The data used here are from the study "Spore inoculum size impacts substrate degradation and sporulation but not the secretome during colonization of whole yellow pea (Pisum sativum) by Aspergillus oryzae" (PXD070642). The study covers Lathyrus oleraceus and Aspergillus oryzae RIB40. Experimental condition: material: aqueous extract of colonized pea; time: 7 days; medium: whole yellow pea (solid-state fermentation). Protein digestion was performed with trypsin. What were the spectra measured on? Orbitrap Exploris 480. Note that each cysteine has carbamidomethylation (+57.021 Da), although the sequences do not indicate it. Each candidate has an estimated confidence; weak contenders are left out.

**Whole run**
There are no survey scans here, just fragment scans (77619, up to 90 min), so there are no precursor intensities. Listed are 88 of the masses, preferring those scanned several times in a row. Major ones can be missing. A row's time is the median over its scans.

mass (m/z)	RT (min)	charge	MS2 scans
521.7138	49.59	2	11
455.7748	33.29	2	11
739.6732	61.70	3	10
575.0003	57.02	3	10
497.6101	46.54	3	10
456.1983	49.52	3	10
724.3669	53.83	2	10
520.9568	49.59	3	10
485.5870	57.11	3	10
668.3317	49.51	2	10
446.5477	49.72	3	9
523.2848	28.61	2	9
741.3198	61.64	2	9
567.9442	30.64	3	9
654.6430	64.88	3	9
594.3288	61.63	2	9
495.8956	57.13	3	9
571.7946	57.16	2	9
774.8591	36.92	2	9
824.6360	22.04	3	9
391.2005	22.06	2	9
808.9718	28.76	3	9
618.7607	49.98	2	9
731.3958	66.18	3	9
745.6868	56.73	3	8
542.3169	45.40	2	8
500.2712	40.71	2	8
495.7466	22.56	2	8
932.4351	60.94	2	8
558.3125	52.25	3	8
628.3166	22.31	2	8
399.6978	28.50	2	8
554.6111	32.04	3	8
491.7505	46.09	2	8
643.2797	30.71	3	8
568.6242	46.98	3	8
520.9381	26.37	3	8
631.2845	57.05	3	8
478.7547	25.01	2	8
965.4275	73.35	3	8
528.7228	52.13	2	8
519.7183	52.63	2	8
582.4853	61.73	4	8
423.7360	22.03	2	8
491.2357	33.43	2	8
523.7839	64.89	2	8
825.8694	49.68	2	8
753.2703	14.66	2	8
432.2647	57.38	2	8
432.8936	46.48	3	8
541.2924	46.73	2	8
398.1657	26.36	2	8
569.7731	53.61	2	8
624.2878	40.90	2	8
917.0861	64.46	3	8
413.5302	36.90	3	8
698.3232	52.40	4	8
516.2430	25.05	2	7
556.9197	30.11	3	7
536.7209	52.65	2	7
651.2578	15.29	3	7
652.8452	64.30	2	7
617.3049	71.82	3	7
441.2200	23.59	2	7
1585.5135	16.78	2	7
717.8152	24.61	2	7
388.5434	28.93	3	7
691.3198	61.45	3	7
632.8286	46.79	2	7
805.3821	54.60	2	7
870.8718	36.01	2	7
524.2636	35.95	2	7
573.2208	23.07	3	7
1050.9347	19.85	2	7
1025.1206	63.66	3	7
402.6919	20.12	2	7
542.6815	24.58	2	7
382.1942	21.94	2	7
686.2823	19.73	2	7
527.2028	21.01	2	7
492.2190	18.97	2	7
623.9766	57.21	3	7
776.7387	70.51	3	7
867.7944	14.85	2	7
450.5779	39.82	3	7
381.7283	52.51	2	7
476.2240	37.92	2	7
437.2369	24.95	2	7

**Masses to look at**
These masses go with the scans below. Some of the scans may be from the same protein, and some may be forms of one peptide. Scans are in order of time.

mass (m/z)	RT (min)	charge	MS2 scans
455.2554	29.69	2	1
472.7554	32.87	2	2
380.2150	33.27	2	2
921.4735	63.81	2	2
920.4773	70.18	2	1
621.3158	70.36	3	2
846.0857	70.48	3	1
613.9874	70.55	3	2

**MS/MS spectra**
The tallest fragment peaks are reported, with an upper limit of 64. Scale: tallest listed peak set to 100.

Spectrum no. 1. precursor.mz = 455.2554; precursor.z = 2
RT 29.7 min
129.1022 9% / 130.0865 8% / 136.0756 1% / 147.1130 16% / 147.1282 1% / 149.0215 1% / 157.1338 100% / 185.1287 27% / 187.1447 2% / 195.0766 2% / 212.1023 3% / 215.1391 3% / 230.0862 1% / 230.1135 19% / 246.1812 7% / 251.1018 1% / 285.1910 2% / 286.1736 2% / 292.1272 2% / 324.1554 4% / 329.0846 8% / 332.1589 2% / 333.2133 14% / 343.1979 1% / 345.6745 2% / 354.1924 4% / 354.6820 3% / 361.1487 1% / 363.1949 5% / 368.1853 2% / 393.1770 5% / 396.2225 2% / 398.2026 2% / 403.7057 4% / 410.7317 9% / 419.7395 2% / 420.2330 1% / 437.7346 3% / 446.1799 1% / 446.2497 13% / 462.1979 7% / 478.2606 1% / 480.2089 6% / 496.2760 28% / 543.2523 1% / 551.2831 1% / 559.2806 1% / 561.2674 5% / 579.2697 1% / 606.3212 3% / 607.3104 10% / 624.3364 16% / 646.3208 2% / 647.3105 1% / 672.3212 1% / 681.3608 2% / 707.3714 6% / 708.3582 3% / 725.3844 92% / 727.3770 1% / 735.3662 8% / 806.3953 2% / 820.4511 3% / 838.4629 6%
Peaks accounted for: 147.1130 [y1 +K], 246.1812 [y2 +V], 333.2133 [y3 +S], 496.2760 [y4 +Y], 624.3364 [y5 +Q], 725.3844 [y6 +T], 363.1949 [y6^2], 838.4629 [y7 +L], 419.7395 [y7^2], 185.1287 [b2 +AL], 286.1736 [b3 +T], 129.1022 [y1-18], 130.0865 [y1-17], 606.3212 [y5-18], 607.3104 [y5-17], 707.3714 [y6-18], 708.3582 [y6-17], 354.1924 [y6-18^2], 354.6820 [y6-17^2], 820.4511 [y7-18], 410.7317 [y7-18^2], 396.2225 [b4-18], 646.3208 [b6-18], 647.3105 [b6-17], 157.1338 [a2], 446.2497 [parent-18^2], 187.1447 [internal LT-28], 212.1023 [internal TQ-18], 215.1391 [internal LT], 230.1135 [internal TQ], 251.1018 [internal YS], 292.1272 [internal QY], 343.1979 [internal LTQ], 393.1770 [internal TQY], 480.2089 [internal TQYS], 136.0756 [immonium Y]
Possible identities: {"ALTQYSVK": 0.99}
Source protein: probable leucine aminopeptidase 2 (lap2, Q2ULM2)

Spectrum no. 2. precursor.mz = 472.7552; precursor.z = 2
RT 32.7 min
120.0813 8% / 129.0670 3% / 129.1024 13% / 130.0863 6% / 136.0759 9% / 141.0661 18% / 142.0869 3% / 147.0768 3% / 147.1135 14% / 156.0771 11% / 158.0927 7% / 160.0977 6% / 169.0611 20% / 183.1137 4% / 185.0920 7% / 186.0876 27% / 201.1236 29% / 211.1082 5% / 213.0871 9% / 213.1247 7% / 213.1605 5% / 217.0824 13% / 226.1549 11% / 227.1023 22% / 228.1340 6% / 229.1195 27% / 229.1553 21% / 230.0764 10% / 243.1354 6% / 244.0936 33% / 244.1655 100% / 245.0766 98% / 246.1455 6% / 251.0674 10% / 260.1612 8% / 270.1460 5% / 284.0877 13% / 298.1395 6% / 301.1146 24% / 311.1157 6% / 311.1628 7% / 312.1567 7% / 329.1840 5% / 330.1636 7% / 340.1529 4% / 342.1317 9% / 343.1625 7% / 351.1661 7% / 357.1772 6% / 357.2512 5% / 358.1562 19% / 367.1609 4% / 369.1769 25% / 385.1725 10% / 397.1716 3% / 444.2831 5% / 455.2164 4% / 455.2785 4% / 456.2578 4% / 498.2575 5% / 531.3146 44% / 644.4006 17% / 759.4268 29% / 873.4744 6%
Peaks accounted for: 147.1135 [y1 +K], 244.1655 [y2 +P], 357.2512 [y3 +I], 444.2831 [y4 +S], 531.3146 [y5 +S], 644.4006 [y6 +L], 759.4268 [y7 +D], 873.4744 [y8 +N], 186.0876 [b2 +AN], 301.1146 [b3 +D], 129.1024 [y1-18], 130.0863 [y1-17], 226.1549 [y2-18], 169.0611 [b2-17], 284.0877 [b3-17], 397.1716 [b4-17], 158.0927 [a2], 343.1625 [internal NDL]
Possible identities: {"ANDLSSIPK": 0.99}
Source protein: probable leucine aminopeptidase 2 (lap2, Q2ULM2)

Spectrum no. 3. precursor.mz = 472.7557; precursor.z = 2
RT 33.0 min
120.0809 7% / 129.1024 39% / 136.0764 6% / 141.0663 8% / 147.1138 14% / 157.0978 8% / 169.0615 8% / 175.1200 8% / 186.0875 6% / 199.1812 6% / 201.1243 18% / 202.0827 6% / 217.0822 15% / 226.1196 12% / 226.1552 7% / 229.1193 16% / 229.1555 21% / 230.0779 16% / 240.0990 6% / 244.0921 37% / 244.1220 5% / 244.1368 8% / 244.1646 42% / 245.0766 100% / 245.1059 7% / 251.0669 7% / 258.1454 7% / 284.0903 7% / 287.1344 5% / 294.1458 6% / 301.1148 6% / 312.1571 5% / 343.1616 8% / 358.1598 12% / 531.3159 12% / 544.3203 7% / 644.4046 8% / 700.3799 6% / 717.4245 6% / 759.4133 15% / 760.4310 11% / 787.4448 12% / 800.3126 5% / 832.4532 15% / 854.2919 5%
The same precursor as scan 2 and at about the same time. The peaks in common include scan 2's b2, b3, y1, y2, y5, y6 and y7.
Peaks accounted for: 147.1138 [y1 +K], 244.1646 [y2 +P], 531.3159 [y5 +SSI], 644.4046 [y6 +L], 759.4133 [y7 +D], 186.0875 [b2 +AN], 301.1148 [b3 +D], 129.1024 [y1-18], 226.1552 [y2-18], 169.0615 [b2-17], 284.0903 [b3-17], 343.1616 [internal NDL]
Possible identities: {"ANDLSSIPK": 0.99}
Source protein: probable leucine aminopeptidase 2 (lap2, Q2ULM2)

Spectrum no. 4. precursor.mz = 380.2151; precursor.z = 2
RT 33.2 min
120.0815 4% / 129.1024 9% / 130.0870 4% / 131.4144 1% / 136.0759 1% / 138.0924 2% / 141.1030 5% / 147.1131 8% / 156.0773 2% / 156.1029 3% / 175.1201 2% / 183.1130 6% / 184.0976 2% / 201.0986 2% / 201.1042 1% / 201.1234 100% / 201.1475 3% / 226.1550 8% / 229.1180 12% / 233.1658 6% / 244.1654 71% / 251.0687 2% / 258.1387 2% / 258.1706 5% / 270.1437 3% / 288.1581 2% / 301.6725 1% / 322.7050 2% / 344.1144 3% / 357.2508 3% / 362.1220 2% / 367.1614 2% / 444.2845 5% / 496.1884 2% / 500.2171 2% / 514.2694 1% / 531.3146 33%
Compared with scan 2, the neutral mass is about 185.08 Da lighter. Recurring here: that scan's y1, y2, y3, y4 and y5.
Peaks accounted for: 147.1131 [y1 +K], 244.1654 [y2 +P], 357.2508 [y3 +I], 444.2845 [y4 +S], 531.3146 [y5 +S], 322.7050 [y6^2 +L], 229.1180 [b2 +DL], 129.1024 [y1-18], 130.0870 [y1-17], 226.1550 [y2-18], 201.1234 [a2], 288.1581 [a3]
Possible identities: {"DLSSIPK": 0.99}
Source protein: probable leucine aminopeptidase 2 (lap2, Q2ULM2)

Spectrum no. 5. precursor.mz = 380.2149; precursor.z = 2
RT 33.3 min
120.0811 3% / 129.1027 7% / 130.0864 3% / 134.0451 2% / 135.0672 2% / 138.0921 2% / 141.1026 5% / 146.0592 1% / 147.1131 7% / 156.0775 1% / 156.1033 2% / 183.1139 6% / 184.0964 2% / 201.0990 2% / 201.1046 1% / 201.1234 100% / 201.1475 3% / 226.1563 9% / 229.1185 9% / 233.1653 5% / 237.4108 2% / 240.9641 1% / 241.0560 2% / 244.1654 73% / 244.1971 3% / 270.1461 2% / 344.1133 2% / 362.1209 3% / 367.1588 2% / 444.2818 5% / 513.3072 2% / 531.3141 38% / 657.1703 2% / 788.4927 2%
Same precursor as scan 4 and at about the same time. Shared peaks include scan 4's b2, y1, y2, y4 and y5.
Peaks accounted for: 147.1131 [y1 +K], 244.1654 [y2 +P], 444.2818 [y4 +SI], 531.3141 [y5 +S], 229.1185 [b2 +DL], 129.1027 [y1-18], 130.0864 [y1-17], 226.1563 [y2-18], 513.3072 [y5-18], 201.1234 [a2]
Possible identities: {"DLSSIPK": 0.95}
Source protein: probable leucine aminopeptidase 2 (lap2, Q2ULM2)

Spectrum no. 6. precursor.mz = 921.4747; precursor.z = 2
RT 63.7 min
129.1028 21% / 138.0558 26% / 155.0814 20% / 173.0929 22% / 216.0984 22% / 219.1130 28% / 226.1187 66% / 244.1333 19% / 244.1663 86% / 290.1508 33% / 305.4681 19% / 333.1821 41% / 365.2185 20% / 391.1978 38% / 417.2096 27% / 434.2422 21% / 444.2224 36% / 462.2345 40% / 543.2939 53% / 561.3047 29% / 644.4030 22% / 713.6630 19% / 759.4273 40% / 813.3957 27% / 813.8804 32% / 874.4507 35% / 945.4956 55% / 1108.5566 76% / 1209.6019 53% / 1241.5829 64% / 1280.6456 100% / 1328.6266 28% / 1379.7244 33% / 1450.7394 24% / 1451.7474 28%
Peaks accounted for: 244.1663 [y2 +PK], 644.4030 [y6], 759.4273 [y7 +D], 874.4507 [y8 +N(+0.98)], 945.4956 [y9 +A], 1108.5566 [y10 +Y], 1209.6019 [y11 +T], 1280.6456 [y12 +A], 1379.7244 [y13 +V], 1450.7394 [y14 +A], 173.0929 [b2 +AT], 244.1333 [b3 +A], 391.1978 [b4 +F], 462.2345 [b5 +A], 561.3047 [b6 +V], 129.1028 [y1-18], 155.0814 [b2-18], 226.1187 [b3-18], 444.2224 [b5-18], 543.2939 [b6-18], 434.2422 [a5], 219.1130 [internal AF], 290.1508 [internal AFA], 1451.7474 [y14 M+1]
Possible identities: {"ATAFAVATYAN(+0.98)DLSSIPK at M+1": 0.90}
Source protein: probable leucine aminopeptidase 2 (lap2, Q2ULM2)

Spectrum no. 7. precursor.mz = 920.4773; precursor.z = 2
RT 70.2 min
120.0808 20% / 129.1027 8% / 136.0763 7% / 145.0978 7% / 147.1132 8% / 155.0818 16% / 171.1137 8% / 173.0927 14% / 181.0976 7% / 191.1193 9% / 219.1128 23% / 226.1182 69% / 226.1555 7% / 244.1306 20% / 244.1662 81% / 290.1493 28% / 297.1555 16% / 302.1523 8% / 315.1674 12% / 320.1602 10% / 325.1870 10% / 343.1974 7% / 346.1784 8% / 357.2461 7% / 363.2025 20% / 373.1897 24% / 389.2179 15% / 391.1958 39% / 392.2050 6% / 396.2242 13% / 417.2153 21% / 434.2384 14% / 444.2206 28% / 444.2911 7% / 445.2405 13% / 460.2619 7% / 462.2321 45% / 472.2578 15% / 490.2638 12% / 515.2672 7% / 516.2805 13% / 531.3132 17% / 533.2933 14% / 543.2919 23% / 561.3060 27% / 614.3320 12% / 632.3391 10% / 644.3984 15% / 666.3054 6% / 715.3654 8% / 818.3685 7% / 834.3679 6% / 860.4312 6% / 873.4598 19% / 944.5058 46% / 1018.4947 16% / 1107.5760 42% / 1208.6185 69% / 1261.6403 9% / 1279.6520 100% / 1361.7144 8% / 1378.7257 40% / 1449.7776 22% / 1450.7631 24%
Relative to scan 3, the neutral mass is about 895.44 Da heavier. Recurring here: that scan's y1, y2, y5 and y6.
Peaks accounted for: 147.1132 [y1 +K], 244.1662 [y2 +P], 357.2461 [y3 +I], 531.3132 [y5 +SS], 644.3984 [y6 +L], 873.4598 [y8 +ND], 944.5058 [y9 +A], 1107.5760 [y10 +Y], 1208.6185 [y11 +T], 1279.6520 [y12 +A], 1378.7257 [y13 +V], 1449.7776 [y14 +A], 173.0927 [b2 +AT], 244.1306 [b3 +A], 391.1958 [b4 +F], 462.2321 [b5 +A], 561.3060 [b6 +V], 632.3391 [b7 +A], 129.1027 [y1-18], 226.1555 [y2-18], 1261.6403 [y12-18], 1361.7144 [y13-17], 155.0818 [b2-18], 226.1182 [b3-18], 373.1897 [b4-18], 444.2206 [b5-18], 543.2919 [b6-18], 614.3320 [b7-18], 715.3654 [b8-18], 145.0978 [a2], 363.2025 [a4], 434.2384 [a5], 171.1137 [internal AV], 191.1193 [internal AF-28], 219.1128 [internal AF], 290.1493 [internal AFA], 302.1523 [internal TAF-18], 320.1602 [internal TAF], 343.1974 [internal AVAT], 389.2179 [internal AFAV], 120.0808 [immonium F], 136.0763 [immonium Y]
Possible identities: {"ATAFAVATYANDLSSIPK": 0.99}
Source protein: probable leucine aminopeptidase 2 (lap2, Q2ULM2)

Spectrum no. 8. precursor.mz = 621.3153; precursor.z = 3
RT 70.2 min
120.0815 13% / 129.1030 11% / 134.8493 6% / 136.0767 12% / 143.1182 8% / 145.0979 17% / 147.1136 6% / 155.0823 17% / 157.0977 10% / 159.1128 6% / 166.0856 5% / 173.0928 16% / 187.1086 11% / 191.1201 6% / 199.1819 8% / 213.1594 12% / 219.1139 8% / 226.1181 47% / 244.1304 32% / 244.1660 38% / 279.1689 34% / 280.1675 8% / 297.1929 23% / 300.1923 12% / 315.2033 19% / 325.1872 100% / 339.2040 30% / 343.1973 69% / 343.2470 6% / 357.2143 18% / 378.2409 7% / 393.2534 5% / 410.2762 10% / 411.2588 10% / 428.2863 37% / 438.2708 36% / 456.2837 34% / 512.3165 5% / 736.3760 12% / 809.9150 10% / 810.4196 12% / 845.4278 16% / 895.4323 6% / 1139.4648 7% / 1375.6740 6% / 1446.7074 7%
Peaks accounted for: 147.1136 [y1 +K], 244.1660 [y2 +P], 736.3760 [y14^2], 809.9150 [y15^2 +F], 845.4278 [y16^2 +A], 173.0928 [b2 +AT], 244.1304 [b3 +A], 129.1030 [y1-18], 155.0823 [b2-18], 226.1181 [b3-18], 145.0979 [a2], 343.1973 [internal AVAT], 120.0815 [immonium F], 136.0767 [immonium Y], 810.4196 [y15^2 M+1]
Possible identities: {"ATAFAVATYANDLSSIPK with a sodium ion in place of a proton (+21.982 Da); the site is not settled": 0.40, "another sequence or form": 0.60}
Source protein: probable leucine aminopeptidase 2 (lap2, Q2ULM2), if the peptide is right

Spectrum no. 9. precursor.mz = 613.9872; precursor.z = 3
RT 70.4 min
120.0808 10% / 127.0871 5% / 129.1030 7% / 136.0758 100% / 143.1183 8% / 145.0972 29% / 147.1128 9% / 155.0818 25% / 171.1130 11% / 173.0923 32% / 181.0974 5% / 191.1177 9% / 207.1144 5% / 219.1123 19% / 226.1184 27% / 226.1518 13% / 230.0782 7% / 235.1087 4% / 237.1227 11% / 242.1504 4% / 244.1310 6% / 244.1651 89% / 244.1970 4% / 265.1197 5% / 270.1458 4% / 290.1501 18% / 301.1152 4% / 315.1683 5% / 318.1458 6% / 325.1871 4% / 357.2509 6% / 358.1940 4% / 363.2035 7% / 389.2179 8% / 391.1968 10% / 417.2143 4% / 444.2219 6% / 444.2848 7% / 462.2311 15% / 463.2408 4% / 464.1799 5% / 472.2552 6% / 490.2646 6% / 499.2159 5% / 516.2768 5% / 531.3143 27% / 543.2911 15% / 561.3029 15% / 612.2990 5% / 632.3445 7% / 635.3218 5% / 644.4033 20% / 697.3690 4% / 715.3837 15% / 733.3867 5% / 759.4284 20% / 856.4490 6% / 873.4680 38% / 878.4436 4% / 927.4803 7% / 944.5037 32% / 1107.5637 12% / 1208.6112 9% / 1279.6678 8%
The same neutral mass as scan 7, in a different charge state and at about the same time. Shared peaks include scan 7's y3, y5, y6, y8, y9, y10, y11 and y12.
Peaks accounted for: 147.1128 [y1 +K], 244.1651 [y2 +P], 357.2509 [y3 +I], 444.2848 [y4 +S], 531.3143 [y5 +S], 644.4033 [y6 +L], 759.4284 [y7 +D], 873.4680 [y8 +N], 944.5037 [y9 +A], 1107.5637 [y10 +Y], 1208.6112 [y11 +T], 1279.6678 [y12 +A], 173.0923 [b2 +AT], 244.1310 [b3 +A], 391.1968 [b4 +F], 462.2311 [b5 +A], 561.3029 [b6 +V], 632.3445 [b7 +A], 733.3867 [b8 +T], 129.1030 [y1-18], 856.4490 [y8-17], 927.4803 [y9-17], 155.0818 [b2-18], 226.1184 [b3-18], 444.2219 [b5-18], 543.2911 [b6-18], 715.3837 [b8-18], 878.4436 [b9-18], 145.0972 [a2], 363.2035 [a4], 143.1183 [internal AV-28], 171.1130 [internal AV], 191.1177 [internal AF-28], 207.1144 [internal YA-28], 219.1123 [internal AF], 230.0782 [internal ND], 235.1087 [internal YA], 237.1227 [internal TY-28], 242.1504 [internal AVA], 265.1197 [internal TY], 290.1501 [internal AFA], 301.1152 [internal AND], 389.2179 [internal AFAV], 464.1799 [internal YAND], 120.0808 [immonium F], 136.0758 [immonium Y]
Possible identities: {"ATAFAVATYANDLSSIPK": 0.99}
Source protein: probable leucine aminopeptidase 2 (lap2, Q2ULM2)

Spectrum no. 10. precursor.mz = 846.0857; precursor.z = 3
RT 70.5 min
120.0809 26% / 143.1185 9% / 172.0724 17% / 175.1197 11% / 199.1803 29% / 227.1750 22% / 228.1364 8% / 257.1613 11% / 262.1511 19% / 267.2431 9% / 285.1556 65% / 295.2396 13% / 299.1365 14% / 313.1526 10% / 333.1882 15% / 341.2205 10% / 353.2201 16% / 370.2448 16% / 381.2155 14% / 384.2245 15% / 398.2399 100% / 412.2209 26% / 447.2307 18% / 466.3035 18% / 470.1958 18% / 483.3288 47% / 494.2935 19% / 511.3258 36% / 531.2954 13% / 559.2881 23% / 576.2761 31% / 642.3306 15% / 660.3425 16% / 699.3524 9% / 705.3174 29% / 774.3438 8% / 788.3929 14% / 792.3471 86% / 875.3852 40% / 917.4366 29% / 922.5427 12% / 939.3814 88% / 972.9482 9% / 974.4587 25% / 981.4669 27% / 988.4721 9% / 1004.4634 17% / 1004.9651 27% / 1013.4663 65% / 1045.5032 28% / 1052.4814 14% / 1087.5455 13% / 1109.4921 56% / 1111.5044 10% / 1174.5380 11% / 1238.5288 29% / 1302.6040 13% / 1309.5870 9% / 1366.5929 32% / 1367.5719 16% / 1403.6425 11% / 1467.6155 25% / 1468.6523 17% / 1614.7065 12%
Peaks accounted for: 175.1197 [y1 +R], 262.1511 [y2 +S], 333.1882 [y3 +A], 447.2307 [y4 +N], 576.2761 [y5 +E], 705.3174 [y6 +E], 792.3471 [y7 +S], 939.3814 [y8 +M(+15.99)], 470.1958 [y8^2], 1052.4814 [y9 +I], 1109.4921 [y10 +G], 1238.5288 [y11 +E], 1309.5870 [y12 +A], 1366.5929 [y13 +G], 1614.7065 [y15 +FT], 1013.4663 [y20^2], 227.1750 [b2 +IL], 341.2205 [b3 +N], 398.2399 [b4 +G], 511.3258 [b5 +I], 922.5427 [b10], 774.3438 [y7-18], 875.3852 [y8-64], 988.4721 [y9-64], 1174.5380 [y11-64], 1403.6425 [y14-64], 981.4669 [y20-64^2], 1004.4634 [y20-18^2], 1004.9651 [y20-17^2], 381.2155 [b4-17], 494.2935 [b5-17], 199.1803 [a2], 370.2448 [a4], 483.3288 [a5], 172.0724 [internal NG], 228.1364 [internal LN], 285.1556 [internal LNG], 299.1365 [internal PSGG], 412.2209 [internal PSGGL], 559.2881 [internal PSGGLF], 120.0809 [immonium F]
Possible identities: {"ILNGIPSGGLFTGAEGIM(+15.99)SEENASR": 0.99}
Source protein: probable leucine aminopeptidase 2 (lap2, Q2ULM2)

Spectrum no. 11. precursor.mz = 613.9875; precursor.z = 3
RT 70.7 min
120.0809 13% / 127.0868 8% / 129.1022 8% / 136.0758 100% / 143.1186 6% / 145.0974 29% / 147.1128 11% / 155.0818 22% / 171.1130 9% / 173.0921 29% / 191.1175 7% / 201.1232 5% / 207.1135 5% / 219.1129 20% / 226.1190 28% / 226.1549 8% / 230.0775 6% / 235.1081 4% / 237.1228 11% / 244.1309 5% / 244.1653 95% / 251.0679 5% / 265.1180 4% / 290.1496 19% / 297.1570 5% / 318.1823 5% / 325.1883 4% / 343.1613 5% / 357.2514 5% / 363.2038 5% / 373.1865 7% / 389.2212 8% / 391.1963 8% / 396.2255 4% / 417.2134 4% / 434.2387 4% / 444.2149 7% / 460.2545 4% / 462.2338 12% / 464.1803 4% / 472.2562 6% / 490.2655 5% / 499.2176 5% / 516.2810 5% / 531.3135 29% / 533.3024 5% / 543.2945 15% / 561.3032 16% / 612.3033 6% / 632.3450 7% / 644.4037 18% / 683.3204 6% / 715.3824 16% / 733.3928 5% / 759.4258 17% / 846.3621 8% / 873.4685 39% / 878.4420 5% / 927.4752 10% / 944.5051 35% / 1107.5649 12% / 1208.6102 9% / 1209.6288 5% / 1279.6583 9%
Same neutral mass as scan 7, at another charge and at about the same time. Recurring here: that scan's y3, y5, y6, y8, y9, y10, y11 and y12.
Peaks accounted for: 147.1128 [y1 +K], 244.1653 [y2 +P], 357.2514 [y3 +I], 531.3135 [y5 +SS], 644.4037 [y6 +L], 759.4258 [y7 +D], 873.4685 [y8 +N], 944.5051 [y9 +A], 1107.5649 [y10 +Y], 1208.6102 [y11 +T], 1279.6583 [y12 +A], 173.0921 [b2 +AT], 244.1309 [b3 +A], 391.1963 [b4 +F], 462.2338 [b5 +A], 561.3032 [b6 +V], 632.3450 [b7 +A], 733.3928 [b8 +T], 129.1022 [y1-18], 226.1549 [y2-18], 927.4752 [y9-17], 155.0818 [b2-18], 226.1190 [b3-18], 373.1865 [b4-18], 543.2945 [b6-18], 715.3824 [b8-18], 878.4420 [b9-18], 145.0974 [a2], 363.2038 [a4], 434.2387 [a5], 143.1186 [internal AV-28], 171.1130 [internal AV], 191.1175 [internal AF-28], 201.1232 [internal LS], 207.1135 [internal YA-28], 219.1129 [internal AF], 230.0775 [internal ND], 235.1081 [internal YA], 237.1228 [internal TY-28], 265.1180 [internal TY], 290.1496 [internal AFA], 318.1823 [internal FAV], 343.1613 [internal NDL], 389.2212 [internal AFAV], 464.1803 [internal YAND], 120.0809 [immonium F], 136.0758 [immonium Y]
Possible identities: {"ATAFAVATYANDLSSIPK": 0.99}
Source protein: probable leucine aminopeptidase 2 (lap2, Q2ULM2)

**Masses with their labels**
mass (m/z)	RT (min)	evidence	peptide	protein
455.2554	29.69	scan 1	ALTQYSVK	lap2
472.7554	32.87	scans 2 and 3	ANDLSSIPK	lap2
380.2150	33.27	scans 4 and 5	DLSSIPK	lap2
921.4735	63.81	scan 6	ATAFAVATYAN(+0.98)DLSSIPK at M+1	lap2
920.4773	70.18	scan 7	ATAFAVATYANDLSSIPK	lap2
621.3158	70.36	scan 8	ATAFAVATYANDLSSIPK plus a sodium ion in place of a proton (+21.982 Da), site not determined (only a guess)	lap2, if the peptide is right
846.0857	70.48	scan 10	ILNGIPSGGLFTGAEGIM(+15.99)SEENASR	lap2
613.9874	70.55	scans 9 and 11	ATAFAVATYANDLSSIPK	lap2

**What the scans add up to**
- Scans 1, 2, 3, 4, 5, 6, 7, 9, 10 and 11: 5 peptides of probable leucine aminopeptidase 2 (lap2, Q2ULM2). These scans cover residues 274-281, 381-405 and 439-456 of its 496 residues. Scan 8 may belong here too.